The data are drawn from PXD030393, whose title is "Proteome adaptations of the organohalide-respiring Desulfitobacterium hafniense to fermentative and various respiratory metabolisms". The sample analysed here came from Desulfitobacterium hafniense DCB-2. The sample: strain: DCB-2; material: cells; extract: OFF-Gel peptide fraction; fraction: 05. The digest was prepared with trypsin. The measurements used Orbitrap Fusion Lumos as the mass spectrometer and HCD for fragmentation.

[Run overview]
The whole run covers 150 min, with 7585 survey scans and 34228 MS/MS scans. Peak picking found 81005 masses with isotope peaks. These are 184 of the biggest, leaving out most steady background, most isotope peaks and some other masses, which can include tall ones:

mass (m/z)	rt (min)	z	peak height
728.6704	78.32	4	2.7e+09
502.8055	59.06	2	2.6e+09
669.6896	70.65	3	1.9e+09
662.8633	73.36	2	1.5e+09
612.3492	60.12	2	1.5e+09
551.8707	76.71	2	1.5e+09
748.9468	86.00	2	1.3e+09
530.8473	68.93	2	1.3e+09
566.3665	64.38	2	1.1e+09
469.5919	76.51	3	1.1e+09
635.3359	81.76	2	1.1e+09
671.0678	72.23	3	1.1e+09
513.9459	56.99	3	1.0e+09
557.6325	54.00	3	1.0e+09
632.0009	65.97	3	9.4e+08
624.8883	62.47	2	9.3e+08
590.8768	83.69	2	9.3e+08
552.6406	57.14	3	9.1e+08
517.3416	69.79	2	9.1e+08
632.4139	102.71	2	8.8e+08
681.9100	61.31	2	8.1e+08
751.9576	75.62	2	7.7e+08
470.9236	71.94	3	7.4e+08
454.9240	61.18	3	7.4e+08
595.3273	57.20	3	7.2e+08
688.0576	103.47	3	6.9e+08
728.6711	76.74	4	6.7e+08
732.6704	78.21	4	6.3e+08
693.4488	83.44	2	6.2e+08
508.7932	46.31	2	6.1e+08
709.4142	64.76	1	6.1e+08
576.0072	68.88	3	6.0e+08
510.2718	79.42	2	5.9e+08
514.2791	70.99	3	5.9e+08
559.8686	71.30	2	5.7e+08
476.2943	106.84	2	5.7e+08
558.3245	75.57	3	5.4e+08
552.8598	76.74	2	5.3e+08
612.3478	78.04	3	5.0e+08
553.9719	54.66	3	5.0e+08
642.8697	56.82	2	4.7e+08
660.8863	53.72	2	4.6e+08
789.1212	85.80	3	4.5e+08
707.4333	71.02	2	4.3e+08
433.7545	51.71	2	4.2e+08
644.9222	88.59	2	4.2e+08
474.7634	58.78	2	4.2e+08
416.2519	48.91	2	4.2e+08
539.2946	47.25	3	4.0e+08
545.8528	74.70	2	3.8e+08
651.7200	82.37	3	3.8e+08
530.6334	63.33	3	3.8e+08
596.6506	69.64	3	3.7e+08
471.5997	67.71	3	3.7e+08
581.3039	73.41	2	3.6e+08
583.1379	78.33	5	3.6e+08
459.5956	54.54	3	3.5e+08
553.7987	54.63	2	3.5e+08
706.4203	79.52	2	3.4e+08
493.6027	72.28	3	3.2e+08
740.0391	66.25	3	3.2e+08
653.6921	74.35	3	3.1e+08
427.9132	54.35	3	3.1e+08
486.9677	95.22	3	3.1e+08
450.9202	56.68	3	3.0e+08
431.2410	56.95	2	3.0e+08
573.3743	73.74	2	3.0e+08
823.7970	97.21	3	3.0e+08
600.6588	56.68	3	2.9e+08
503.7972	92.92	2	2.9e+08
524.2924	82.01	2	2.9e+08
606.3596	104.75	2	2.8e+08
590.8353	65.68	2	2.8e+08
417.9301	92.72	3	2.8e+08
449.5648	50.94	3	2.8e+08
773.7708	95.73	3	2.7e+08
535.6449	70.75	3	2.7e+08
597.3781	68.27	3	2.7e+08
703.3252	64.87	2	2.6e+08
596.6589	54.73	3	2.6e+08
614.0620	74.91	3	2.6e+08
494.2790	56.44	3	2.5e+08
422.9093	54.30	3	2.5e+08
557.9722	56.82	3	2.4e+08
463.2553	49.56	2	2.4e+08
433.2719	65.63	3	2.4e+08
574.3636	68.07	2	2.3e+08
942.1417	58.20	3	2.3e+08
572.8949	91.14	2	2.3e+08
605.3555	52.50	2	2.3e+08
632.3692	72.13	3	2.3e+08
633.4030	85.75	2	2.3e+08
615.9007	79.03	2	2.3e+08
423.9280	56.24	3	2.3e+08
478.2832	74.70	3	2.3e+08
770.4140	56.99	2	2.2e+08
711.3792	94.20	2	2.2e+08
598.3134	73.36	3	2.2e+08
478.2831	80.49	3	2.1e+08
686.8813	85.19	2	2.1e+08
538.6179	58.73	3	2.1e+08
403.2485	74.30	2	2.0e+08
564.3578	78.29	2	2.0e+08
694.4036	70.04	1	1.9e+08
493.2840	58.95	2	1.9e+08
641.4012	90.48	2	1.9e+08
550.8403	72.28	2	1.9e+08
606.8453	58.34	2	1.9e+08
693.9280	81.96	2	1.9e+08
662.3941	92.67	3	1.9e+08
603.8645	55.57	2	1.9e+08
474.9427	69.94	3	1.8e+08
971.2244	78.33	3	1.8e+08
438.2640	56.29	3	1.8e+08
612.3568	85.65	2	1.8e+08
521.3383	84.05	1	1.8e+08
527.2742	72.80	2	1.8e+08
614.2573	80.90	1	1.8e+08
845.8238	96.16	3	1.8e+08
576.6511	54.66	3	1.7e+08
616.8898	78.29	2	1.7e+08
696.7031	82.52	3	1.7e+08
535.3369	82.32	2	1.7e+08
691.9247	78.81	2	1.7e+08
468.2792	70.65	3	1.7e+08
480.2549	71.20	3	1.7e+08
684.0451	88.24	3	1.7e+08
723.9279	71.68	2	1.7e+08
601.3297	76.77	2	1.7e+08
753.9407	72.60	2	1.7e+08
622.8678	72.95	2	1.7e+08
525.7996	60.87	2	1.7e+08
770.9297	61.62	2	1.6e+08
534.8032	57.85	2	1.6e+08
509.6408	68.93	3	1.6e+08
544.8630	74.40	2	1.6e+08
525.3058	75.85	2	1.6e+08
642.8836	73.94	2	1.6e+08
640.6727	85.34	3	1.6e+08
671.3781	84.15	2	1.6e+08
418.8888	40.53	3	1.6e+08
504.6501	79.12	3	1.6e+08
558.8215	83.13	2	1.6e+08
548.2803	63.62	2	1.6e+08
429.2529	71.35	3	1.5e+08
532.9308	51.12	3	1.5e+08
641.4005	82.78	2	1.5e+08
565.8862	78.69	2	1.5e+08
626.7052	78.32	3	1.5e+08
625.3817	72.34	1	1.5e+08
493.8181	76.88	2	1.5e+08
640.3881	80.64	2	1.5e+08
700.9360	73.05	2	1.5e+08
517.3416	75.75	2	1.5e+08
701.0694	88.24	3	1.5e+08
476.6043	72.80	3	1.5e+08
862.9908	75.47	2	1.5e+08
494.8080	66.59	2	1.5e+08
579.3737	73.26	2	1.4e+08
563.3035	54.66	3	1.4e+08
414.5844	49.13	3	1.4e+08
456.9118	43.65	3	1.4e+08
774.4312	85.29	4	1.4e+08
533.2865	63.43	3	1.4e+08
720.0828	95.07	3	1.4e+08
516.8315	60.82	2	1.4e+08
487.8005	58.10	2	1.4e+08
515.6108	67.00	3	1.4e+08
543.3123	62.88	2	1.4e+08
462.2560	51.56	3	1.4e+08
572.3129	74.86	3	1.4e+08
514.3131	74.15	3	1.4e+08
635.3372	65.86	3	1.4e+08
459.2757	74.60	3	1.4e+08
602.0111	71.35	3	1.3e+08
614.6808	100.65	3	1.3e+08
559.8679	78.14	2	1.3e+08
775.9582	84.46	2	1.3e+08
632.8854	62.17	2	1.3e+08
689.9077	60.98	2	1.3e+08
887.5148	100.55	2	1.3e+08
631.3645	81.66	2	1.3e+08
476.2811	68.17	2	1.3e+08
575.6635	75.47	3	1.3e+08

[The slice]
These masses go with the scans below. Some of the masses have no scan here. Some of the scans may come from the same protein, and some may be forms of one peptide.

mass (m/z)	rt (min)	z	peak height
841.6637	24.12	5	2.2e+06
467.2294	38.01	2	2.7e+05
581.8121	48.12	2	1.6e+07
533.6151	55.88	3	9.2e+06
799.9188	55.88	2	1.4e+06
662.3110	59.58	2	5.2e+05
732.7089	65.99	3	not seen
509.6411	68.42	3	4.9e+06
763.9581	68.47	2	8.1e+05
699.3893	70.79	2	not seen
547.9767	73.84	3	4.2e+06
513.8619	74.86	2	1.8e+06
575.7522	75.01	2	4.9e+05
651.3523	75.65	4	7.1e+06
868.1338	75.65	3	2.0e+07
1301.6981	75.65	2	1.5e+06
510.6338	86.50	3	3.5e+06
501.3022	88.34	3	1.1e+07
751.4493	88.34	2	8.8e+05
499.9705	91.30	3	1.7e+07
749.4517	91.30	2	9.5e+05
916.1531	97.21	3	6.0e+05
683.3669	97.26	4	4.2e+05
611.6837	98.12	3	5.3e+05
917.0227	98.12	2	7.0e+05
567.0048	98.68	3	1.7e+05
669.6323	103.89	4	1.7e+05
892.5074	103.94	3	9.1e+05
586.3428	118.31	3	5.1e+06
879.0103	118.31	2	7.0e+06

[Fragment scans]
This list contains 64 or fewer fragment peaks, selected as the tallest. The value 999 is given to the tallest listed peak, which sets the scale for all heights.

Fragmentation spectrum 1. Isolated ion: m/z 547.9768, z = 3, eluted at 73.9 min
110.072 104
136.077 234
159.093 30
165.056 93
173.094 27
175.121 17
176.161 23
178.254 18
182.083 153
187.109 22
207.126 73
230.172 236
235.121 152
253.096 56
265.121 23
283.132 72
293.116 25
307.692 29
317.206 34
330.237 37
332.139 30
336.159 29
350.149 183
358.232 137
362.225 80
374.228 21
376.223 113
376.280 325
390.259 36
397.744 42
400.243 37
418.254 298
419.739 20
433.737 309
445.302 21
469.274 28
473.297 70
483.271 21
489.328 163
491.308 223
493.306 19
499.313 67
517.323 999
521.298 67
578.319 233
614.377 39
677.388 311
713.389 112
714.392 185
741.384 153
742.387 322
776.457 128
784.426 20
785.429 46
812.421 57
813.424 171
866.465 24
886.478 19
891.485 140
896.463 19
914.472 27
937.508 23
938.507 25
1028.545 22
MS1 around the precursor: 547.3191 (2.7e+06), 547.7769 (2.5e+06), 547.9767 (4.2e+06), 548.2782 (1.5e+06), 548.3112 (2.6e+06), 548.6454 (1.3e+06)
Annotated peaks: 376.280 -> y1, 491.308 -> y2, 677.388 -> y3, 776.457 -> y4, 891.485 -> y5, 1028.545 -> y6, 317.206 -> b1, 418.254 -> b2, 517.323 -> b3, 614.377 -> b4, 376.223 -> b5++, 866.465 -> b6, 433.737 -> b6++, 483.271 -> b7++, 473.297 -> y2-H2O, 400.243 -> b2-H2O, 499.313 -> b3-H2O, 390.259 -> a2, 489.328 -> a3, 207.126 -> internal-PH-CO, 235.121 -> internal-PH, 253.096 -> internal-HD, 350.149 -> internal-PHD, 110.072 -> immonium H, 159.093 -> immonium W, 230.172 -> whole tag
Proposed peptides:
- [TMT6plex]-STVPHDVWDK[TMT6plex] (confident)
From: Nitrilase/cyanide hydratase and apolipoprotein N-acyltransferase (Dhaf_0304, B8G0V2)

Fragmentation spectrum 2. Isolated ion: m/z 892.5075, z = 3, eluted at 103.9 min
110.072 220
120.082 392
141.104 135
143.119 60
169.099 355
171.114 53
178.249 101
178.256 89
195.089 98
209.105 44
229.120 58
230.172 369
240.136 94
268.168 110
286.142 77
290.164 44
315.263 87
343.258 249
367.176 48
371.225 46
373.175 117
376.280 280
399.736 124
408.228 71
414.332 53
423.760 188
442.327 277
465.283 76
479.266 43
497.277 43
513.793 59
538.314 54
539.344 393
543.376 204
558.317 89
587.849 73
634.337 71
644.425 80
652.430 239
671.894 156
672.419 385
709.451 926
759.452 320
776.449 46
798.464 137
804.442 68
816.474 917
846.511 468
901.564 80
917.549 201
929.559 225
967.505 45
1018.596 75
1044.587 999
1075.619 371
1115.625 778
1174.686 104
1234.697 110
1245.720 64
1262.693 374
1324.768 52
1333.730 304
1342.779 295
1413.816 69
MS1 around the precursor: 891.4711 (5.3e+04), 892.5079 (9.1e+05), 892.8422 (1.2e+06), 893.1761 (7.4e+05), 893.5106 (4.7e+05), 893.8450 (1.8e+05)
Annotated peaks: 376.280 -> y1, 539.344 -> y2, 652.430 -> y3, 709.451 -> y4, 846.511 -> y5, 423.760 -> y5++, 917.549 -> y6, 1018.596 -> y7, 1075.619 -> y8, 538.314 -> y8++, 1174.686 -> y9, 587.849 -> y9++, 1245.720 -> y10, 1342.779 -> y11, 671.894 -> y11++, 1413.816 -> y12, 343.258 -> b1, 442.327 -> b2, 543.376 -> b3, 672.419 -> b4, 759.452 -> b5, 816.474 -> b6, 929.559 -> b7, 1044.587 -> b8, 1115.625 -> b9, 1262.693 -> b10, 1333.730 -> b11, 1324.768 -> y11-H2O, 798.464 -> b6-H2O, 315.263 -> a1, 414.332 -> a2, 644.425 -> a4, 901.564 -> a7, 1234.697 -> a10, 141.104 -> internal-AP-CO, 143.119 -> internal-GI-CO, 169.099 -> internal-AP, 171.114 -> internal-GI, 195.089 -> internal-HG, 209.105 -> internal-AH, 229.120 -> internal-ID, 240.136 -> internal-APA, 268.168 -> internal-PAV, 286.142 -> internal-GID, 367.176 -> internal-GTAH, 373.175 -> internal-SGID, 497.277 -> internal-PAVGTA, 110.072 -> immonium H, 120.082 -> immonium F, 230.172 -> whole tag
Proposed peptides:
- [TMT6plex]-LVTESGIDAFAPAVGTAHGLYK[TMT6plex] (confident)
From: Ketose-bisphosphate aldolase (Dhaf_2625, B8FVE2)

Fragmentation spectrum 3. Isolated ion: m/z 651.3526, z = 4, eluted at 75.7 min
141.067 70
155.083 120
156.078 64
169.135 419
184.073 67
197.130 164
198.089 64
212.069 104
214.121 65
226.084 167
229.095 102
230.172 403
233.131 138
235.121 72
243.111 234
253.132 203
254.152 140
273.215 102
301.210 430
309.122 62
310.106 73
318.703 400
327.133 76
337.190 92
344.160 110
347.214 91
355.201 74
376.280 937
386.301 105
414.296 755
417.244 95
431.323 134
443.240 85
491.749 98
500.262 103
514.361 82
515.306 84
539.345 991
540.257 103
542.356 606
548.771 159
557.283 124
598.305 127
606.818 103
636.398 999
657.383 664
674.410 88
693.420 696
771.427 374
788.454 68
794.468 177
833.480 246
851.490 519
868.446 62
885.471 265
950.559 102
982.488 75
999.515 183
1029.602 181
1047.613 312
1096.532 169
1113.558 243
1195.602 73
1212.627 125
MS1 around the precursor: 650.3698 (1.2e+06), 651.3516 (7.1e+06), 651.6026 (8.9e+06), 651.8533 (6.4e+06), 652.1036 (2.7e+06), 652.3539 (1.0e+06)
Annotated peaks: 376.280 -> y1, 539.345 -> y2, 636.398 -> y3, 318.703 -> y3++, 693.420 -> y4, 347.214 -> y4++, 794.468 -> y5, 851.490 -> y6, 950.559 -> y7, 1047.613 -> y8, 301.210 -> b1, 414.296 -> b2, 542.356 -> b3, 657.383 -> b4, 771.427 -> b5, 885.471 -> b6, 999.515 -> b7, 1113.558 -> b8, 1212.627 -> b9, 833.480 -> y6-H2O, 417.244 -> y6-H2O++, 1029.602 -> y8-H2O, 515.306 -> y8-H2O++, 868.446 -> b6-NH3, 982.488 -> b7-NH3, 1096.532 -> b8-NH3, 1195.602 -> b9-NH3, 273.215 -> a1, 386.301 -> a2, 514.361 -> a3, 155.083 -> internal-GP, 169.135 -> internal-PV-CO, 197.130 -> internal-PV, 214.121 -> internal-NV, 229.095 -> internal-NN, 243.111 -> internal-NQ, 254.152 -> internal-PVG, 344.160 -> internal-NQT, 355.201 -> internal-TPVG, 230.172 -> whole tag
Proposed peptides:
- [TMT6plex]-ALQDNNNNVNQTPVGTGPYK[TMT6plex] (confident)
From: 4-phytase (Dhaf_0453, B8G1Z7)

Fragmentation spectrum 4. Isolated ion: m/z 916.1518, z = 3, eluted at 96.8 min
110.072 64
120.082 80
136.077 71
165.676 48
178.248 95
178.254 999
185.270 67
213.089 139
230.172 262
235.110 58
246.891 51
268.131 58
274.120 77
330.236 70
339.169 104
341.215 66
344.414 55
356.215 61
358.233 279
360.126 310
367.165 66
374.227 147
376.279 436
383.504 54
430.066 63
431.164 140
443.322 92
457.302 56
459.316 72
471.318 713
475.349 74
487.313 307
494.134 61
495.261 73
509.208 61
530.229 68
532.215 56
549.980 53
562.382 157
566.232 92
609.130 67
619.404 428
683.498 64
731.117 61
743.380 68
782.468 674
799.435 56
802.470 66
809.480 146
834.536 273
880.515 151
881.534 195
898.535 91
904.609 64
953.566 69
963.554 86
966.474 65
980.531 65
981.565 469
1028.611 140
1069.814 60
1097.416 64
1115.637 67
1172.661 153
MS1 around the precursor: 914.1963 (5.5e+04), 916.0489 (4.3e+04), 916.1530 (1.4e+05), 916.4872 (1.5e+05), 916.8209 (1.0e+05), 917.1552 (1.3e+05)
Annotated peaks: 376.279 -> y1, 475.349 -> y2, 562.382 -> y3, 619.404 -> y4, 782.468 -> y5, 881.534 -> y6, 1028.611 -> y7, 1115.637 -> y8, 1172.661 -> y9, 358.233 -> b1, 471.318 -> b2, 809.480 -> b5, 880.515 -> b6, 981.565 -> b7, 963.554 -> b7-H2O, 330.236 -> a1, 443.322 -> a2, 953.566 -> a7, 213.089 -> internal-PD, 235.110 -> internal-AY, 339.169 -> internal-P[Oxidation]PQ, 360.126 -> internal-PDM[Oxidation], 431.164 -> internal-PDM[Oxidation]A, 495.261 -> internal-PQATP, 120.082 -> immonium F, 136.077 -> immonium Y, 230.172 -> whole tag
Proposed peptides:
- [TMT6plex]-QIP[Oxidation]PQATPDM[Oxidation]AYGSFVYGSVK[TMT6plex] (unlikely)
- [TMT6plex]-QIPP[Oxidation]QATPDM[Oxidation]AYGSFVYGSVK[TMT6plex] (unlikely)
- [TMT6plex]-QIP[Oxidation]PQATP[Oxidation]DMAYGSFVYGSVK[TMT6plex] (unlikely)
- [TMT6plex]-QIPP[Oxidation]QATP[Oxidation]DMAYGSFVYGSVK[TMT6plex] (unlikely)
The fragments leave the site open.
From: 4-phytase (Dhaf_0453, B8G1Z7), if the peptide is right

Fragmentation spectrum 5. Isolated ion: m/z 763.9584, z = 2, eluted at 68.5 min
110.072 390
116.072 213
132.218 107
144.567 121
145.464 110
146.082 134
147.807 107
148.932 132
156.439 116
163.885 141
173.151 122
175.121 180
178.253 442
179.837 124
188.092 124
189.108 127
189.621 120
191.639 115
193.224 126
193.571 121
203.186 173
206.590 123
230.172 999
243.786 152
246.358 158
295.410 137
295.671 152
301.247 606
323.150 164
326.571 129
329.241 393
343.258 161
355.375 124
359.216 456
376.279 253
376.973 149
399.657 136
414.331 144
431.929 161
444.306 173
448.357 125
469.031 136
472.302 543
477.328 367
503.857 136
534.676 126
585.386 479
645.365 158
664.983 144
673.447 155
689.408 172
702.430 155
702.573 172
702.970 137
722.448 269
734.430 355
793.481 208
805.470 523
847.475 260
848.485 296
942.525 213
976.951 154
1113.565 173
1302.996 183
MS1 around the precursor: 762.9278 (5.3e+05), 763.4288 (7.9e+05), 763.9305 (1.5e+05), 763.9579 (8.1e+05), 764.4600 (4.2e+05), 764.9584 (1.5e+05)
Annotated peaks: 376.279 -> y1, 734.430 -> y5, 805.470 -> y6, 942.525 -> y7, 359.216 -> b1, 472.302 -> b2, 585.386 -> b3, 722.448 -> b4, 793.481 -> b5, 444.306 -> a2, 110.072 -> immonium H, 230.172 -> whole tag
Proposed peptides:
- [TMT6plex]-EILHAAETGK[TMT6plex] (confident)
From: Glycoside hydrolase family 3 domain protein (Dhaf_1089, B8FZS5)

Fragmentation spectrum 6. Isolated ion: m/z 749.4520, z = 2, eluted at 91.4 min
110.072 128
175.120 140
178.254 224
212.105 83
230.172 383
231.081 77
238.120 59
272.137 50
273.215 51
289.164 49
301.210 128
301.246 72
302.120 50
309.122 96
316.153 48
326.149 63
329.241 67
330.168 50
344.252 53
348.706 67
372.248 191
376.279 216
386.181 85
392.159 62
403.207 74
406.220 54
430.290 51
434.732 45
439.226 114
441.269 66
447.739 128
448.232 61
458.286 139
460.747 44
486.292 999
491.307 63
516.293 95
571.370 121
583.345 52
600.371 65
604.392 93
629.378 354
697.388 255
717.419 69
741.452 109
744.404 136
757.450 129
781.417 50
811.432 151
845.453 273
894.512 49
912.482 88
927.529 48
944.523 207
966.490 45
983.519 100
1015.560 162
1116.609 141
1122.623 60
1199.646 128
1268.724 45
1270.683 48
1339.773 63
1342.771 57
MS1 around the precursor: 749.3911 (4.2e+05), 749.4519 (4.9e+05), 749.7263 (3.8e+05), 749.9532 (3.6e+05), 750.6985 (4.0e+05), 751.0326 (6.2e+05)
Annotated peaks: 376.279 -> y1, 491.307 -> y2, 604.392 -> y3, 741.452 -> y4, 927.529 -> y5, 329.241 -> b1, 458.286 -> b2, 571.370 -> b3, 757.450 -> b4, 894.512 -> b5, 1122.623 -> b7, 301.246 -> a1, 430.290 -> a2, 110.072 -> immonium H, 230.172 -> whole tag
Proposed peptides:
- [TMT6plex]-VELWHLDK[TMT6plex] (confident)
From: Histone deacetylase superfamily (Dhaf_2733, B8FWE7)
Another precursor seems to contribute: [TMT6plex]-AANPNNTAM[Oxidation]TAVTDILNNR/3 at m/z 749.39, with 175.120 -> y1, 289.164 -> y2, 372.248 -> b2, 403.207 -> y3, 486.292 -> b3, 516.293 -> y4, 583.345 -> b4, 629.378 -> y5, 697.388 -> b5, 744.404 -> y6, 811.432 -> b6, 845.453 -> y7, 912.482 -> b7, 944.523 -> y8, 983.519 -> b8, 1015.560 -> y9, 1116.609 -> y10

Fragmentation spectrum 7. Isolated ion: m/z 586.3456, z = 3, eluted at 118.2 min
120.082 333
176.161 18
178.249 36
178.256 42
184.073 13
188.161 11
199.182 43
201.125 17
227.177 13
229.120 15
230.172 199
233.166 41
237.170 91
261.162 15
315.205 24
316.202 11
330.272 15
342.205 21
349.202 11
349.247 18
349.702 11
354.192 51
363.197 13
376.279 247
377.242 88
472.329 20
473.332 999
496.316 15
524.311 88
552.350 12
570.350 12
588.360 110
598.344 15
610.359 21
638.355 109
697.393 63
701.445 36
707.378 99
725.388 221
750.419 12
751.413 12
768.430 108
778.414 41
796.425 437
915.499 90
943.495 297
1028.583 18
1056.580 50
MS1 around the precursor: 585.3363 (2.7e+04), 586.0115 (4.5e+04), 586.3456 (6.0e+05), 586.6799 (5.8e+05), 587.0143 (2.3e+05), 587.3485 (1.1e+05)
Annotated peaks: 376.279 -> y1, 473.332 -> y2, 237.170 -> y2++, 588.360 -> y3, 701.445 -> y4, 377.242 -> b1, 524.311 -> b2, 638.355 -> b3, 725.388 -> b4, 796.425 -> b5, 943.495 -> b6, 1056.580 -> b7, 570.350 -> y3-H2O, 707.378 -> b4-H2O, 778.414 -> b5-H2O, 349.247 -> a1, 496.316 -> a2, 610.359 -> a3, 697.393 -> a4, 768.430 -> a5, 915.499 -> a6, 1028.583 -> a7, 199.182 -> internal-LI-CO, 201.125 -> internal-ID-CO, 227.177 -> internal-LI, 229.120 -> internal-ID, 233.166 -> internal-FL-CO, 261.162 -> internal-FL, 342.205 -> internal-LID, 120.082 -> immonium F, 230.172 -> whole tag
Proposed peptides:
- [TMT6plex]-FFNSAFLIDPK[TMT6plex] (confident)
From: Nitrilase/cyanide hydratase and apolipoprotein N-acyltransferase (Dhaf_0304, B8G0V2)

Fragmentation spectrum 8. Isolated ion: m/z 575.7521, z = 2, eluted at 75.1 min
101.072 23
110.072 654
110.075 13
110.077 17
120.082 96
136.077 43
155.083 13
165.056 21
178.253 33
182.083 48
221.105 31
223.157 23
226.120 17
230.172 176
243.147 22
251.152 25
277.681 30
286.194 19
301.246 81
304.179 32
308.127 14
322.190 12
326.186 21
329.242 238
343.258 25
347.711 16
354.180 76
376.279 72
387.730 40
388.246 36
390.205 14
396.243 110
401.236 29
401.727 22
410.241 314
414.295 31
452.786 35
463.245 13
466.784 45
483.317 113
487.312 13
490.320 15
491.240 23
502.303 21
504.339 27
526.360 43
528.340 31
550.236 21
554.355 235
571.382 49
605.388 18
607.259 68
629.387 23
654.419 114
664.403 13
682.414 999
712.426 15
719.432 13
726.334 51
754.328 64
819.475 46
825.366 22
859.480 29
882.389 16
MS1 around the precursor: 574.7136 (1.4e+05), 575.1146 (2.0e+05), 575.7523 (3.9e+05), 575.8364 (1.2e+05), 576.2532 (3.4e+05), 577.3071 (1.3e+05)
Annotated peaks: no ion series assigned
Proposed peptides: not identified

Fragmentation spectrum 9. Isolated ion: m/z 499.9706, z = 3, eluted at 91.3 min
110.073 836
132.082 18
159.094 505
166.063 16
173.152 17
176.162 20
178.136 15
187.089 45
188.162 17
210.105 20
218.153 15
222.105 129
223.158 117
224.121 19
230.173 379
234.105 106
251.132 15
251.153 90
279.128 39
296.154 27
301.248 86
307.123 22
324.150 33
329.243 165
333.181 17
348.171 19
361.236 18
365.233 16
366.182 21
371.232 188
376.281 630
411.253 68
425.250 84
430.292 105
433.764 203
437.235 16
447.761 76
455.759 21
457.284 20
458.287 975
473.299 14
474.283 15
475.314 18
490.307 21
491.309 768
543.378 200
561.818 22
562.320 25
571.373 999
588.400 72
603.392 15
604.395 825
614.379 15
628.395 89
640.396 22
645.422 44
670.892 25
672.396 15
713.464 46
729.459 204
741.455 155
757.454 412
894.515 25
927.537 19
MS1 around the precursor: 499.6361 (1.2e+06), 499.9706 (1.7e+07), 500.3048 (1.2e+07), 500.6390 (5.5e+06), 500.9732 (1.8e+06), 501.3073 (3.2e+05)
The same neutral mass as scan 6, in a different charge state and at about the same time. Shared peaks include that scan's b3, b4, b5, y1, y2, y3, y4 and y5.
Annotated peaks: 376.281 -> y1, 491.309 -> y2, 604.395 -> y3, 741.455 -> y4, 371.232 -> y4++, 927.537 -> y5, 329.243 -> b1, 458.287 -> b2, 571.373 -> b3, 757.454 -> b4, 894.515 -> b5, 447.761 -> b5++, 561.818 -> b7++, 473.299 -> y2-H2O, 474.283 -> y2-NH3, 455.759 -> y5-NH3++, 301.248 -> a1, 430.292 -> a2, 543.378 -> a3, 729.459 -> a4, 223.158 -> internal-HL-CO, 251.153 -> internal-HL, 296.154 -> internal-WH-CO, 324.150 -> internal-WH, 366.182 -> internal-HLD, 437.235 -> internal-LWH, 110.073 -> immonium H, 159.094 -> immonium W, 230.173 -> whole tag, 562.320 -> b7++ isotope
Proposed peptides:
- [TMT6plex]-VELWHLDK[TMT6plex] (confident)
From: Histone deacetylase superfamily (Dhaf_2733, B8FWE7)

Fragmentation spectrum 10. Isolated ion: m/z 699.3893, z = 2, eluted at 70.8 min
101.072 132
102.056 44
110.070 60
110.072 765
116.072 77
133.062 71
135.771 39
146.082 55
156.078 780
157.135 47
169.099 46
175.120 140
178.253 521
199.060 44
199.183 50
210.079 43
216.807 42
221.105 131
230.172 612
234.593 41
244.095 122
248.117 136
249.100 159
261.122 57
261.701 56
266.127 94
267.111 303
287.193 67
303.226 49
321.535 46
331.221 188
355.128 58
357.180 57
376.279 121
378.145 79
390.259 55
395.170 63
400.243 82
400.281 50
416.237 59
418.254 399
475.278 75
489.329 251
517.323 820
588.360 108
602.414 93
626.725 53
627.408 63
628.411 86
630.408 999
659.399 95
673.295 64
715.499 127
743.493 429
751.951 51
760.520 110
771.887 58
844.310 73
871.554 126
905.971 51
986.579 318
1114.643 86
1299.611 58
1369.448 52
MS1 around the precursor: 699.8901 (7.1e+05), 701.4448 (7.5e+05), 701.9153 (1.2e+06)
Annotated peaks: 156.078 -> y1, 331.221 -> b1, 418.254 -> b2, 517.323 -> b3, 630.408 -> b4, 743.493 -> b5, 871.554 -> b6, 986.579 -> b7, 1114.643 -> b8, 266.127 -> y2-H2O, 267.111 -> y2-NH3, 395.170 -> y3-NH3, 400.243 -> b2-H2O, 303.226 -> a1, 390.259 -> a2, 489.329 -> a3, 602.414 -> a4, 715.499 -> a5, 244.095 -> internal-QD, 357.180 -> internal-LQD, 101.072 -> immonium Q, 110.072 -> immonium H, 230.172 -> whole tag
Proposed peptides:
- [TMT6plex]-TSVLLQDQQH (confident)
From: Histone deacetylase superfamily (Dhaf_2733, B8FWE7)

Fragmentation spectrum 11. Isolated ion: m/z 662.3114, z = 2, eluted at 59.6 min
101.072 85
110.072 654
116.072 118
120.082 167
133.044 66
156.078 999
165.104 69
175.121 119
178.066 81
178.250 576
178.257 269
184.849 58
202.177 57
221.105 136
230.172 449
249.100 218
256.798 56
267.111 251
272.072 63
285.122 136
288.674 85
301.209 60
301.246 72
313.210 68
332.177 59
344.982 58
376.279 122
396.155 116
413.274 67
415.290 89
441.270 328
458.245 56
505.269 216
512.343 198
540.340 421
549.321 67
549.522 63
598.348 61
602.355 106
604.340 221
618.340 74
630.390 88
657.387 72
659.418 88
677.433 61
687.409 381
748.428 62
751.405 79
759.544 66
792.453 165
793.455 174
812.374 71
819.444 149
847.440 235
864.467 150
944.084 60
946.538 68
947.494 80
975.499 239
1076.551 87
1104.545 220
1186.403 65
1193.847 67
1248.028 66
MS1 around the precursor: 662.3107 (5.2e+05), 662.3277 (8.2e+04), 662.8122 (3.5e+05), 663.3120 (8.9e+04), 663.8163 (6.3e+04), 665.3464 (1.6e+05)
Annotated peaks: 156.078 -> y1, 285.122 -> y2, 505.269 -> b2, 604.340 -> b3, 751.405 -> b4, 267.111 -> y2-H2O, 396.155 -> y3-NH3, 441.270 -> b2-CH4SO, 540.340 -> b3-CH4SO, 687.409 -> b4-CH4SO, 847.440 -> b5-CH4SO, 975.499 -> b6-CH4SO, 1104.545 -> b7-CH4SO, 101.072 -> immonium Q, 110.072 -> immonium H, 120.082 -> immonium F, 133.044 -> immonium C(cam), 230.172 -> whole tag
Proposed peptides:
- [TMT6plex]-M[Oxidation]QVFC[Carbamidomethyl]QEH (confident)
From: Nitrilase/cyanide hydratase and apolipoprotein N-acyltransferase (Dhaf_0304, B8G0V2)

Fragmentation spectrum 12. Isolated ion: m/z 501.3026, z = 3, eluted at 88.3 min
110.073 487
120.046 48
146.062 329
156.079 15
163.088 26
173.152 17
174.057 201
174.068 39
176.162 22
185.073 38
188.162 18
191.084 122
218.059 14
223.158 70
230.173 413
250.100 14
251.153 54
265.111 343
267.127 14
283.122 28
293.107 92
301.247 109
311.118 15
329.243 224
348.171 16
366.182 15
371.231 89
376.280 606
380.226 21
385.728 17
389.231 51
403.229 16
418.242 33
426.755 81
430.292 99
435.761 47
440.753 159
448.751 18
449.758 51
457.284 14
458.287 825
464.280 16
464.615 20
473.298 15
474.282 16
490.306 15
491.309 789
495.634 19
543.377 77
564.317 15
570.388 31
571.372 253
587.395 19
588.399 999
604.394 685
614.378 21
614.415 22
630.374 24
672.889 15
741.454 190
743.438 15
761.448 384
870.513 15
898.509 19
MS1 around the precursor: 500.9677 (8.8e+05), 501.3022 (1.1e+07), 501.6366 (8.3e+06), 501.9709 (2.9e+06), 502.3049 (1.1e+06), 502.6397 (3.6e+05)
Against scan 9, this peptide measures about 4.00 Da heavier. Recurring here: scan 9's b1, b2, b3, y1, y2, y3, y4 and y4++. Moved by the same mass, divided by the ion's charge: that scan's b4 to 761.448, b5 to 898.509, b5++ to 449.758.
Annotated peaks: 376.280 -> y1, 491.309 -> y2, 604.394 -> y3, 741.454 -> y4, 371.231 -> y4++, 329.243 -> b1, 458.287 -> b2, 571.372 -> b3, 761.448 -> b4, 898.509 -> b5, 449.758 -> b5++, 473.298 -> y2-H2O, 474.282 -> y2-NH3, 743.438 -> b4-H2O, 440.753 -> b5-H2O++, 301.247 -> a1, 430.292 -> a2, 543.377 -> a3, 870.513 -> a5, 223.158 -> internal-HL-CO, 251.153 -> internal-HL, 366.182 -> internal-HLD, 110.073 -> immonium H, 230.173 -> whole tag
Proposed peptides:
- [TMT6plex]-VELW[Trp->Kynurenin]HLDK[TMT6plex] (probable)
From: Histone deacetylase superfamily (Dhaf_2733, B8FWE7)

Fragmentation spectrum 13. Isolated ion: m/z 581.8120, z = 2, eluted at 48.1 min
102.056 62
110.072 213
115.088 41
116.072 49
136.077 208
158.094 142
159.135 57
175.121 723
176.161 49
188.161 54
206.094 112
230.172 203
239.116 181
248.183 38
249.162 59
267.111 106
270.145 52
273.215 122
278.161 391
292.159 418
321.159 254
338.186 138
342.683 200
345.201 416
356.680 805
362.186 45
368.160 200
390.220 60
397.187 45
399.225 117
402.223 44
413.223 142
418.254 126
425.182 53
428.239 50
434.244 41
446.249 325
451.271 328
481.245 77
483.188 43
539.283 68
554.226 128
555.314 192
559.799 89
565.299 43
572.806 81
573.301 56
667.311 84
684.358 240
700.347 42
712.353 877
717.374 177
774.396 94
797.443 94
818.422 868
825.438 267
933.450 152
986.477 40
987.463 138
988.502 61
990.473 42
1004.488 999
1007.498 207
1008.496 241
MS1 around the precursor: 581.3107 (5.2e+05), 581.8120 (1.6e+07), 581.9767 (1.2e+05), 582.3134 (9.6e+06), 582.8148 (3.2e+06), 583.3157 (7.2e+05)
Annotated peaks: 175.121 -> y1, 338.186 -> y2, 451.271 -> y3, 717.374 -> y5, 818.422 -> y6, 345.201 -> b1, 446.249 -> b2, 712.353 -> b4, 356.680 -> b4++, 825.438 -> b5, 413.223 -> b5++, 988.502 -> b6, 158.094 -> y1-NH3, 321.159 -> y2-NH3, 434.244 -> y3-NH3, 700.347 -> y5-NH3, 428.239 -> b2-H2O, 565.299 -> b3-H2O, 418.254 -> a2, 555.314 -> a3, 684.358 -> a4, 797.443 -> a5, 572.806 -> p-H2O++, 573.301 -> p-NH3++, 239.116 -> internal-TH, 267.111 -> internal-HE, 368.160 -> internal-THE, 481.245 -> internal-THEI, 102.056 -> immonium E, 110.072 -> immonium H, 136.077 -> immonium Y, 230.172 -> whole tag
Proposed peptides:
- [TMT6plex]-DTHEIYR (probable)
From: Nitrilase/cyanide hydratase and apolipoprotein N-acyltransferase (Dhaf_0304, B8G0V2)

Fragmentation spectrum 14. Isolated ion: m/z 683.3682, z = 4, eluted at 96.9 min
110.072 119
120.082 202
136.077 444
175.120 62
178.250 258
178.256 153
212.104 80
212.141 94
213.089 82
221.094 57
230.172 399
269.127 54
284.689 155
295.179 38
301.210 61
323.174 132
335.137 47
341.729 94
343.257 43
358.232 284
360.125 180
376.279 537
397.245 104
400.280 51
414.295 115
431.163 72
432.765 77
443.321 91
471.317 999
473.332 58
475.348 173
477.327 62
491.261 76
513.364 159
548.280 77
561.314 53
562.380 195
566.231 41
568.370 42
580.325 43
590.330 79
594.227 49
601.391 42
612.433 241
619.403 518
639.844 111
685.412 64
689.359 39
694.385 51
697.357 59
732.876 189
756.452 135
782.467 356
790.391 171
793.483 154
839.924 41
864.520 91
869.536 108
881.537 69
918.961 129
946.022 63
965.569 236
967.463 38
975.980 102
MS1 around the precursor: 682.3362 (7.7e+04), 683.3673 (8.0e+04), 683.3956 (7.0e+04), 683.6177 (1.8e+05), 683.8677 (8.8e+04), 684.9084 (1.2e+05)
Annotated peaks: 376.279 -> y1, 475.348 -> y2, 562.380 -> y3, 619.403 -> y4, 782.467 -> y5, 881.537 -> y6, 358.232 -> b1, 471.317 -> b2, 568.370 -> b3, 793.483 -> b5, 864.520 -> b6, 965.569 -> b7, 601.391 -> y4-H2O, 443.321 -> a2, 213.089 -> internal-PD, 221.094 -> internal-YG, 323.174 -> internal-PPQ, 360.125 -> internal-PDM[Oxidation], 431.163 -> internal-PDM[Oxidation]A, 594.227 -> internal-PDM[Oxidation]AY, 120.082 -> immonium F, 136.077 -> immonium Y, 230.172 -> whole tag
Proposed peptides:
- [TMT6plex]-QIPPQATPDM[Oxidation]AYGSFVYGSVK[TMT6plex] (confident)
From: 4-phytase (Dhaf_0453, B8G1Z7)

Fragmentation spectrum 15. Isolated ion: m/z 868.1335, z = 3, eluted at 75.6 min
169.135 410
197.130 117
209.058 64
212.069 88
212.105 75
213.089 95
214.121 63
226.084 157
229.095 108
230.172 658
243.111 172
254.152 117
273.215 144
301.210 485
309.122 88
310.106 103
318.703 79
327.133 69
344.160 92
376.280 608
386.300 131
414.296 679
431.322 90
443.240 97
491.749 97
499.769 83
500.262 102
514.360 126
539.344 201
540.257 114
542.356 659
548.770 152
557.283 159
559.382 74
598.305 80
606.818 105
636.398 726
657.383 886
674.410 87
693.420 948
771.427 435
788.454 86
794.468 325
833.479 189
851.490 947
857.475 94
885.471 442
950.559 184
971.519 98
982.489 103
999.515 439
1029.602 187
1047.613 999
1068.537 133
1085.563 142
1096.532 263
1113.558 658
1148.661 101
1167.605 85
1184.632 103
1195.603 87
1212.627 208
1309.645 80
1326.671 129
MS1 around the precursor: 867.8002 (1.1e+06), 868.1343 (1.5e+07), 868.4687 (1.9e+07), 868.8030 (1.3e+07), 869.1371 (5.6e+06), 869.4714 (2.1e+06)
Same neutral mass as scan 3, at another charge and at about the same time. Shared peaks include that scan's y2, y3, y3++, y4, y5, y6, y7 and y8.
Annotated peaks: 376.280 -> y1, 539.344 -> y2, 636.398 -> y3, 318.703 -> y3++, 693.420 -> y4, 794.468 -> y5, 851.490 -> y6, 950.559 -> y7, 1047.613 -> y8, 1148.661 -> y9, 301.210 -> b1, 414.296 -> b2, 542.356 -> b3, 657.383 -> b4, 771.427 -> b5, 885.471 -> b6, 999.515 -> b7, 1113.558 -> b8, 1212.627 -> b9, 1326.671 -> b10, 833.479 -> y6-H2O, 1029.602 -> y8-H2O, 982.489 -> b7-NH3, 1096.532 -> b8-NH3, 1195.603 -> b9-NH3, 1309.645 -> b10-NH3, 273.215 -> a1, 386.300 -> a2, 514.360 -> a3, 857.475 -> a6, 971.519 -> a7, 1085.563 -> a8, 1184.632 -> a9, 169.135 -> internal-PV-CO, 197.130 -> internal-PV, 214.121 -> internal-NV, 229.095 -> internal-NN, 243.111 -> internal-NQ, 254.152 -> internal-PVG, 344.160 -> internal-NQT, 230.172 -> whole tag
Proposed peptides:
- [TMT6plex]-ALQDNNNNVNQTPVGTGPYK[TMT6plex] (confident)
From: 4-phytase (Dhaf_0453, B8G1Z7)

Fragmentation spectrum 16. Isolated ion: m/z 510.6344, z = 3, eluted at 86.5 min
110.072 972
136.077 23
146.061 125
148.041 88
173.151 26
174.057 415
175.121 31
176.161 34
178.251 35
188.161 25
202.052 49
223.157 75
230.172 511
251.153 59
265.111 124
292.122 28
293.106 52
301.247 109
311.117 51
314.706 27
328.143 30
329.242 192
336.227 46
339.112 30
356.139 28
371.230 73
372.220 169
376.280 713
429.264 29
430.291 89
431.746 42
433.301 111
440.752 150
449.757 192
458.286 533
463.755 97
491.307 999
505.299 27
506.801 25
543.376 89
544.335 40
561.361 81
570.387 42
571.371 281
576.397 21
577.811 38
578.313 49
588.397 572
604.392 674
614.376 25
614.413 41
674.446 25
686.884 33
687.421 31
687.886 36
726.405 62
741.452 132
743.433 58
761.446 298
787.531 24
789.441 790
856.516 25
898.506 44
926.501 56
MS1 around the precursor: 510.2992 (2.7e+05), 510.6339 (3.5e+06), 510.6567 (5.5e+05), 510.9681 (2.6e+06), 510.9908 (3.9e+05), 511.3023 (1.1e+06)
Against scan 9, this peptide measures about 31.99 Da heavier. Recurring here: that scan's b1, b2, b3, y1, y2, y3, y4 and y4++. Moved by the same mass, divided by the ion's charge: that scan's b4 to 789.441, b5 to 926.501, b5++ to 463.755, b7++ to 577.811.
Annotated peaks: 376.280 -> y1, 491.307 -> y2, 604.392 -> y3, 741.452 -> y4, 371.230 -> y4++, 329.242 -> b1, 458.286 -> b2, 571.371 -> b3, 789.441 -> b4, 926.501 -> b5, 463.755 -> b5++, 577.811 -> b7++, 301.247 -> a1, 430.291 -> a2, 543.376 -> a3, 761.446 -> a4, 898.506 -> a5, 223.157 -> internal-HL-CO, 251.153 -> internal-HL, 328.143 -> internal-W[Dioxidation]H-CO, 356.139 -> internal-W[Dioxidation]H, 110.072 -> immonium H, 230.172 -> whole tag, 578.313 -> b7++ isotope
Proposed peptides:
- [TMT6plex]-VELW[Dioxidation]HLDK[TMT6plex] (probable)
From: Histone deacetylase superfamily (Dhaf_2733, B8FWE7)

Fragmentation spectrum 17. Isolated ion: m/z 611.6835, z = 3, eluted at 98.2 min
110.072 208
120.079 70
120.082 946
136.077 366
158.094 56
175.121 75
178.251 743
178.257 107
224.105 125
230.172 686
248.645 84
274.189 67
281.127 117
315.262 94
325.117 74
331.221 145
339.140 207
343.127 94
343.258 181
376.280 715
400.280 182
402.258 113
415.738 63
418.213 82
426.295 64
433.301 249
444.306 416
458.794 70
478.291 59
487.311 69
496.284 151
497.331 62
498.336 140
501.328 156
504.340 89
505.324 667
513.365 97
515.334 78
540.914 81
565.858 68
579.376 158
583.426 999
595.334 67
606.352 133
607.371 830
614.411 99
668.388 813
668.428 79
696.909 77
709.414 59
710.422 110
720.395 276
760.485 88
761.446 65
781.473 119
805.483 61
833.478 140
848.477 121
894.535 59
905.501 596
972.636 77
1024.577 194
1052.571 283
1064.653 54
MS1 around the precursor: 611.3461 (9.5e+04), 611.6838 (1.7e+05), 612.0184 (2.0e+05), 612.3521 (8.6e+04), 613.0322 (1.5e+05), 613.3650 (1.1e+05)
Annotated peaks: 376.280 -> y1, 505.324 -> y2, 668.388 -> y3, 781.473 -> y4, 331.221 -> b1, 444.306 -> b2, 607.371 -> b3, 761.446 -> b5, 848.477 -> b6, 905.501 -> b7, 1052.571 -> b8, 487.311 -> y2-H2O, 426.295 -> b2-H2O, 579.376 -> a3, 1024.577 -> a8, 120.082 -> immonium F, 136.077 -> immonium Y, 230.172 -> whole tag
Proposed peptides:
- [TMT6plex]-TLYPGSGFIYEK[TMT6plex] (confident)
From: Histone deacetylase superfamily (Dhaf_2733, B8FWE7)

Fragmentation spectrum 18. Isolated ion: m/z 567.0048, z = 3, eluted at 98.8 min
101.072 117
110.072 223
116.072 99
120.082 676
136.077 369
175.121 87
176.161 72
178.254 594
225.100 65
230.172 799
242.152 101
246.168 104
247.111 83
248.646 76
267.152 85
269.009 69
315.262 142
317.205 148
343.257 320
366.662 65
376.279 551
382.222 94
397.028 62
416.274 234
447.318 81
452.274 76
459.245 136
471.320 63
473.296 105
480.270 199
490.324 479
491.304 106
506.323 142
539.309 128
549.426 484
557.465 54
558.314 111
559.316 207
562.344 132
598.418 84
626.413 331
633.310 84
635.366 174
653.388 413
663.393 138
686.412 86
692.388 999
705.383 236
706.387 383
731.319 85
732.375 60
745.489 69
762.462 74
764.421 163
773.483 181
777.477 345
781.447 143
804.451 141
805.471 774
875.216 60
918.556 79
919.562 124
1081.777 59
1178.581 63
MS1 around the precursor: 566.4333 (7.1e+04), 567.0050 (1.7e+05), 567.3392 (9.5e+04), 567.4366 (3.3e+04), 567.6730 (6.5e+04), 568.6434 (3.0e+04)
Annotated peaks: 376.279 -> y1, 490.324 -> y2, 653.388 -> y3, 781.447 -> y4, 343.257 -> b1, 506.323 -> b2, 635.366 -> b3, 692.388 -> b4, 805.471 -> b5, 918.556 -> b6, 473.296 -> y2-NH3, 764.421 -> y4-NH3, 315.262 -> a1, 777.477 -> a5, 101.072 -> immonium Q, 136.077 -> immonium Y, 230.172 -> whole tag
Proposed peptides:
- [TMT6plex]-IYEGLLQYNK[TMT6plex] (confident)
From: 4-phytase (Dhaf_0453, B8G1Z7)

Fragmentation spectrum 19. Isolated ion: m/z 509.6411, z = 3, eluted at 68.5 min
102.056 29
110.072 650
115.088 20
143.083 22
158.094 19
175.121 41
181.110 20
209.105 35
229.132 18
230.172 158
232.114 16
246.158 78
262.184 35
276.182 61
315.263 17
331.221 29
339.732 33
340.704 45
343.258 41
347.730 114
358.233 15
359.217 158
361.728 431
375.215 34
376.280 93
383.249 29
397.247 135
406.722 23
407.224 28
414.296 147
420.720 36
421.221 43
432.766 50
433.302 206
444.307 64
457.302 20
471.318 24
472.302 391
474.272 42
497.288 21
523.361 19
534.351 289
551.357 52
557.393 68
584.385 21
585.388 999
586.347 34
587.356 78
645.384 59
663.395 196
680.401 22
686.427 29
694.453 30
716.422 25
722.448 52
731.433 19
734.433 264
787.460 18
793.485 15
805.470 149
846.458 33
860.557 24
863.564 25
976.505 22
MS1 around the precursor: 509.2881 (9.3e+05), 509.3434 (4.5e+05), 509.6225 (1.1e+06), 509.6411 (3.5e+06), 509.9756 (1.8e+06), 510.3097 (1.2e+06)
The same neutral mass as scan 5, in a different charge state and at about the same time. Shared peaks include scan 5's b1, b2, b3, b4, b5, y1, y5 and y6.
Annotated peaks: 376.280 -> y1, 433.302 -> y2, 534.351 -> y3, 663.395 -> y4, 734.433 -> y5, 805.470 -> y6, 359.217 -> b1, 472.302 -> b2, 585.388 -> b3, 722.448 -> b4, 361.728 -> b4++, 793.485 -> b5, 397.247 -> b5++, 432.766 -> b6++, 497.288 -> b7++, 645.384 -> y4-H2O, 716.422 -> y5-H2O, 787.460 -> y6-H2O, 331.221 -> a1, 444.307 -> a2, 557.393 -> a3, 694.453 -> a4, 115.088 -> internal-AA-CO, 143.083 -> internal-AA, 181.110 -> internal-HA-CO, 209.105 -> internal-HA, 102.056 -> immonium E, 110.072 -> immonium H, 230.172 -> whole tag
Proposed peptides:
- [TMT6plex]-EILHAAETGK[TMT6plex] (confident)
From: Glycoside hydrolase family 3 domain protein (Dhaf_1089, B8FZS5)

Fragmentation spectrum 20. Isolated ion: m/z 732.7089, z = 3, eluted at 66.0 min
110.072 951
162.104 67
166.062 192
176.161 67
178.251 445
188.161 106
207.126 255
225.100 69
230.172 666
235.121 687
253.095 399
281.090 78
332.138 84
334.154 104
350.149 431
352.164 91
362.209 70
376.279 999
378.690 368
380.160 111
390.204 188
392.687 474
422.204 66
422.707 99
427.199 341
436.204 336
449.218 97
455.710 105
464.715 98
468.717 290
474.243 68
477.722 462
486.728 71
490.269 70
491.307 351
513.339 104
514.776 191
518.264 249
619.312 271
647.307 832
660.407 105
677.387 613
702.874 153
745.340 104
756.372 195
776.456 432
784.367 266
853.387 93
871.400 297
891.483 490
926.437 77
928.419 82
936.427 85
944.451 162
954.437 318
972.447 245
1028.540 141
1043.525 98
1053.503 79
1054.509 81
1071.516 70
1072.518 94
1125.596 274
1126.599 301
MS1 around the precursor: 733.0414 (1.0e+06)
Against scan 1, the neutral mass is about 554.20 Da heavier. Recurring here: that scan's y1, y2, y3, y4, y5 and y6. Moved by the same mass: that scan's b1 to 871.400 (b5 here), b2 to 972.447 (b6 here), b3 to 1071.516 (b7 here).
Annotated peaks: 376.279 -> y1, 491.307 -> y2, 677.387 -> y3, 776.456 -> y4, 891.483 -> y5, 1028.540 -> y6, 514.776 -> y6++, 1125.596 -> y7, 390.204 -> b1, 518.264 -> b2, 647.307 -> b3, 784.367 -> b4, 392.687 -> b4++, 871.400 -> b5, 436.204 -> b5++, 972.447 -> b6, 486.728 -> b6++, 1071.516 -> b7, 853.387 -> b5-H2O, 427.199 -> b5-H2O++, 954.437 -> b6-H2O, 477.722 -> b6-H2O++, 1053.503 -> b7-H2O, 362.209 -> a1, 490.269 -> a2, 619.312 -> a3, 756.372 -> a4, 944.451 -> a6, 1043.525 -> a7, 207.126 -> internal-PH-CO, 225.100 -> internal-HS, 235.121 -> internal-PH, 253.095 -> internal-HD, 350.149 -> internal-PHD, 352.164 -> internal-HDV, 449.218 -> internal-VPHD, 110.072 -> immonium H, 230.172 -> whole tag, 1054.509 -> b7-H2O isotope, 1126.599 -> y7 isotope
Proposed peptides:
- [TMT6plex]-C[Carbamidomethyl]QEHSTVPHDVWDK[TMT6plex] (confident)
From: Nitrilase/cyanide hydratase and apolipoprotein N-acyltransferase (Dhaf_0304, B8G0V2)

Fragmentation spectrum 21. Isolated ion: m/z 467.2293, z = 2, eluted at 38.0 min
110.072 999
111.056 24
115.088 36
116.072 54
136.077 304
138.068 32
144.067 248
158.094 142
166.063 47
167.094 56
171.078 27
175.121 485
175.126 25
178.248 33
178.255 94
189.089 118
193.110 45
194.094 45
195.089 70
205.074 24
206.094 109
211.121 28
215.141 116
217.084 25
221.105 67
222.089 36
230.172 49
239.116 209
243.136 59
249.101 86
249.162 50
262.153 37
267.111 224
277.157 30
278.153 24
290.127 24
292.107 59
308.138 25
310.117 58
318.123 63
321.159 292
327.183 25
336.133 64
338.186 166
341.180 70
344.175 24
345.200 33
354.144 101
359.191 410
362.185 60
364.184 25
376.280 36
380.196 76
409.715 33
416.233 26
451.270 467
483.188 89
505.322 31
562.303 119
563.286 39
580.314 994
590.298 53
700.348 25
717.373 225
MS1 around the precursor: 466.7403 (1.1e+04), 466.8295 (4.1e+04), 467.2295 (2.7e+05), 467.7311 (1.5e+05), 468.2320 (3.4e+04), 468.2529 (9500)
Compared with scan 13, this peptide measures about 229.17 Da lighter. Shared peaks include that scan's y1, y2, y3 and y5. Moved by the same mass: scan 13's b2 to 217.084, b4 to 483.188.
Annotated peaks: 175.121 -> y1, 338.186 -> y2, 451.270 -> y3, 580.314 -> y4, 717.373 -> y5, 359.191 -> y5++, 409.715 -> y6++, 217.084 -> b2, 354.144 -> b3, 483.188 -> b4, 158.094 -> y1-NH3, 321.159 -> y2-NH3, 562.303 -> y4-H2O, 563.286 -> y4-NH3, 700.348 -> y5-NH3, 336.133 -> b3-H2O, 189.089 -> a2, 211.121 -> internal-TH-CO, 215.141 -> internal-EI-CO, 221.105 -> internal-TH-H2O, 239.116 -> internal-TH, 243.136 -> internal-EI, 249.101 -> internal-HE-H2O, 249.162 -> internal-IY-CO, 267.111 -> internal-HE, 277.157 -> internal-IY, 362.185 -> internal-HEI-H2O, 380.196 -> internal-HEI, 110.072 -> immonium H, 136.077 -> immonium Y
Proposed peptides:
- DTHEIYR (confident)
From: Nitrilase/cyanide hydratase and apolipoprotein N-acyltransferase (Dhaf_0304, B8G0V2)

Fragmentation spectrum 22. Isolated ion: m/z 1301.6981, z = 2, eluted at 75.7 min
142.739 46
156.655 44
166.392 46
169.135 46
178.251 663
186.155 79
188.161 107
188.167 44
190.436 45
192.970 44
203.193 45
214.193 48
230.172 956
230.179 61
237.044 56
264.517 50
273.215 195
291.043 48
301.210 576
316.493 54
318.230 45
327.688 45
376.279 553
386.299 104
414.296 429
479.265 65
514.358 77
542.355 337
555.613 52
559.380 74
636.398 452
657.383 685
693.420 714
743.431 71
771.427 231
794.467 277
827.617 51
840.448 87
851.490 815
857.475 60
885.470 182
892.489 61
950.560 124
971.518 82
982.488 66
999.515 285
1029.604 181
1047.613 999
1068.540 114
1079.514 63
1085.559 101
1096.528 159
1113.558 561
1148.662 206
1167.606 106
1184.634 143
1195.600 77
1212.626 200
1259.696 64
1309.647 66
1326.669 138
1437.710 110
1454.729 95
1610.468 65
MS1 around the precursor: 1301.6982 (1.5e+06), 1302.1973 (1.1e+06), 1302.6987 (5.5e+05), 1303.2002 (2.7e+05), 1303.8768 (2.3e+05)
Same neutral mass as scan 3, at another charge and at about the same time. Recurring here: that scan's b9, y1, y3, y4, y5, y6, y7 and y8.
Annotated peaks: 376.279 -> y1, 636.398 -> y3, 693.420 -> y4, 794.467 -> y5, 851.490 -> y6, 950.560 -> y7, 1047.613 -> y8, 1148.662 -> y9, 301.210 -> b1, 414.296 -> b2, 542.355 -> b3, 657.383 -> b4, 771.427 -> b5, 885.470 -> b6, 999.515 -> b7, 1113.558 -> b8, 1212.626 -> b9, 1326.669 -> b10, 1454.729 -> b11, 1029.604 -> y8-H2O, 1259.696 -> y10-NH3, 982.488 -> b7-NH3, 1096.528 -> b8-NH3, 1195.600 -> b9-NH3, 1309.647 -> b10-NH3, 1437.710 -> b11-NH3, 273.215 -> a1, 386.299 -> a2, 514.358 -> a3, 743.431 -> a5, 857.475 -> a6, 971.518 -> a7, 1085.559 -> a8, 1184.634 -> a9, 230.172 -> whole tag
Proposed peptides:
- [TMT6plex]-ALQDNNNNVNQTPVGTGPYK[TMT6plex] (confident)
From: 4-phytase (Dhaf_0453, B8G1Z7)

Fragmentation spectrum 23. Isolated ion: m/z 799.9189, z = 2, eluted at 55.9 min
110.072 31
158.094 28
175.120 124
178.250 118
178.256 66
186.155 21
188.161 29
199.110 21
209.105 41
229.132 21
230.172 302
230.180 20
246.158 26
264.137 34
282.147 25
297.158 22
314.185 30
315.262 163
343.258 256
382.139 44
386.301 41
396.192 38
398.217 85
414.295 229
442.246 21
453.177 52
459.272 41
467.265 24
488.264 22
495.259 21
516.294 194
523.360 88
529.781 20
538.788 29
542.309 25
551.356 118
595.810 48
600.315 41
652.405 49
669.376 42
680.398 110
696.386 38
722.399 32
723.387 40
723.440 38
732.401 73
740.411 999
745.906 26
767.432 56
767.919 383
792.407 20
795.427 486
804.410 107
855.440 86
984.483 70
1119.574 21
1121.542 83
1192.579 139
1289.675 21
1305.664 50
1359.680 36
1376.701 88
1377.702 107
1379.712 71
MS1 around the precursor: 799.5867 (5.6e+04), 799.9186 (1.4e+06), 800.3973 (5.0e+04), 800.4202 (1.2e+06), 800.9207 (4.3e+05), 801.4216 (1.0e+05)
Annotated peaks: 175.120 -> y1, 246.158 -> y2, 459.272 -> y4, 804.410 -> y7, 343.258 -> b1, 414.295 -> b2, 551.356 -> b3, 680.398 -> b4, 795.427 -> b5, 158.094 -> y1-NH3, 229.132 -> y2-NH3, 442.246 -> y4-NH3, 542.309 -> y5-CH4SO, 740.411 -> y7-CH4SO, 855.440 -> y8-CH4SO, 984.483 -> y9-CH4SO, 1121.542 -> y10-CH4SO, 1192.579 -> y11-CH4SO, 488.264 -> b7-H2O++, 1289.675 -> b10-CH4SO, 315.262 -> a1, 386.301 -> a2, 523.360 -> a3, 652.405 -> a4, 767.432 -> a5, 767.919 -> p-CH4SO++, 382.139 -> internal-HED, 453.177 -> internal-AHED, 110.072 -> immonium H, 230.172 -> whole tag
Proposed peptides:
- [TMT6plex]-LAHEDPTM[Oxidation]NVAR (probable)
- [TMT6plex]-LAHEDP[Oxidation]TMNVAR (unlikely)
The fragments leave the site open.
From: 4-phytase (Dhaf_0453, B8G1Z7)

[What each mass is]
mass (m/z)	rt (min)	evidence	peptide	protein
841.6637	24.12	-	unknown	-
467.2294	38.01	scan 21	DTHEIYR	Nitrilase/cyanide hydratase and apolipoprotein N-acyltransferase (B8G0V2)
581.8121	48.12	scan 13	[TMT6plex]-DTHEIYR	Nitrilase/cyanide hydratase and apolipoprotein N-acyltransferase (B8G0V2)
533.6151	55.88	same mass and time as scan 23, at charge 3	[TMT6plex]-LAHEDPTM[Oxidation]NVAR (site uncertain)	4-phytase (B8G1Z7)
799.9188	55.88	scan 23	[TMT6plex]-LAHEDPTM[Oxidation]NVAR (site uncertain)	4-phytase (B8G1Z7)
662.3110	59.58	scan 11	[TMT6plex]-M[Oxidation]QVFC[Carbamidomethyl]QEH	Nitrilase/cyanide hydratase and apolipoprotein N-acyltransferase (B8G0V2)
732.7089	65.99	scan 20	[TMT6plex]-C[Carbamidomethyl]QEHSTVPHDVWDK[TMT6plex]	Nitrilase/cyanide hydratase and apolipoprotein N-acyltransferase (B8G0V2)
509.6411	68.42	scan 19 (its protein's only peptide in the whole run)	[TMT6plex]-EILHAAETGK[TMT6plex]	Glycoside hydrolase family 3 domain protein (B8FZS5) (rests on one peptide)
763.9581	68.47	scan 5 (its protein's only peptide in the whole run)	[TMT6plex]-EILHAAETGK[TMT6plex]	Glycoside hydrolase family 3 domain protein (B8FZS5) (rests on one peptide)
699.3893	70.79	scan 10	[TMT6plex]-TSVLLQDQQH	Histone deacetylase superfamily (B8FWE7)
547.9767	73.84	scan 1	[TMT6plex]-STVPHDVWDK[TMT6plex]	Nitrilase/cyanide hydratase and apolipoprotein N-acyltransferase (B8G0V2)
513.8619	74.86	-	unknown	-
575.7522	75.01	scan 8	unknown	-
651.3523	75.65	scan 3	[TMT6plex]-ALQDNNNNVNQTPVGTGPYK[TMT6plex]	4-phytase (B8G1Z7)
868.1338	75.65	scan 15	[TMT6plex]-ALQDNNNNVNQTPVGTGPYK[TMT6plex]	4-phytase (B8G1Z7)
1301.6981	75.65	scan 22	[TMT6plex]-ALQDNNNNVNQTPVGTGPYK[TMT6plex]	4-phytase (B8G1Z7)
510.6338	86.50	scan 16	[TMT6plex]-VELW[Dioxidation]HLDK[TMT6plex]	Histone deacetylase superfamily (B8FWE7)
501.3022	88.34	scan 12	[TMT6plex]-VELW[Trp->Kynurenin]HLDK[TMT6plex]	Histone deacetylase superfamily (B8FWE7)
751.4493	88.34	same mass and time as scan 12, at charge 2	[TMT6plex]-VELW[Trp->Kynurenin]HLDK[TMT6plex]	Histone deacetylase superfamily (B8FWE7)
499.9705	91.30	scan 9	[TMT6plex]-VELWHLDK[TMT6plex]	Histone deacetylase superfamily (B8FWE7)
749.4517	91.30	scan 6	[TMT6plex]-VELWHLDK[TMT6plex]	Histone deacetylase superfamily (B8FWE7)
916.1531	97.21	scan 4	[TMT6plex]-QIP[Oxidation]PQATPDM[Oxidation]AYGSFVYGSVK[TMT6plex] (only a guess)	4-phytase (B8G1Z7), if the peptide is right
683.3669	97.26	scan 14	[TMT6plex]-QIPPQATPDM[Oxidation]AYGSFVYGSVK[TMT6plex]	4-phytase (B8G1Z7)
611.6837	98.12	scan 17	[TMT6plex]-TLYPGSGFIYEK[TMT6plex]	Histone deacetylase superfamily (B8FWE7)
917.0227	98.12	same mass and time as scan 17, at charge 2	[TMT6plex]-TLYPGSGFIYEK[TMT6plex]	Histone deacetylase superfamily (B8FWE7)
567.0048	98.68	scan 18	[TMT6plex]-IYEGLLQYNK[TMT6plex]	4-phytase (B8G1Z7)
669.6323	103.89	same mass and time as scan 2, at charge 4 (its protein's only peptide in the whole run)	[TMT6plex]-LVTESGIDAFAPAVGTAHGLYK[TMT6plex]	Ketose-bisphosphate aldolase (B8FVE2) (rests on one peptide)
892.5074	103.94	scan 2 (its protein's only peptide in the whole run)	[TMT6plex]-LVTESGIDAFAPAVGTAHGLYK[TMT6plex]	Ketose-bisphosphate aldolase (B8FVE2) (rests on one peptide)
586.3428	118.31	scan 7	[TMT6plex]-FFNSAFLIDPK[TMT6plex]	Nitrilase/cyanide hydratase and apolipoprotein N-acyltransferase (B8G0V2)
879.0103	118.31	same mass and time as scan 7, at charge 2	[TMT6plex]-FFNSAFLIDPK[TMT6plex]	Nitrilase/cyanide hydratase and apolipoprotein N-acyltransferase (B8G0V2)

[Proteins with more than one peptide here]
- Scans 1, 7, 11, 13, 20 and 21: 5 peptides of Nitrilase/cyanide hydratase and apolipoprotein N-acyltransferase (Dhaf_0304, B8G0V2). These scans cover residues 114-124, 134-151 and 330-336 of its 356 residues.
- Scans 3, 14, 15, 18, 22 and 23: 4 peptides of 4-phytase (Dhaf_0453, B8G1Z7). These scans cover residues 75-84, 134-154, 192-211 and 441-452 of its 526 residues. Scan 4 may belong here too.
- Scans 6, 9, 10, 12, 16 and 17: 3 peptides of Histone deacetylase superfamily (Dhaf_2733, B8FWE7). These scans cover residues 175-186, 417-426 and 429-436 of its 441 residues.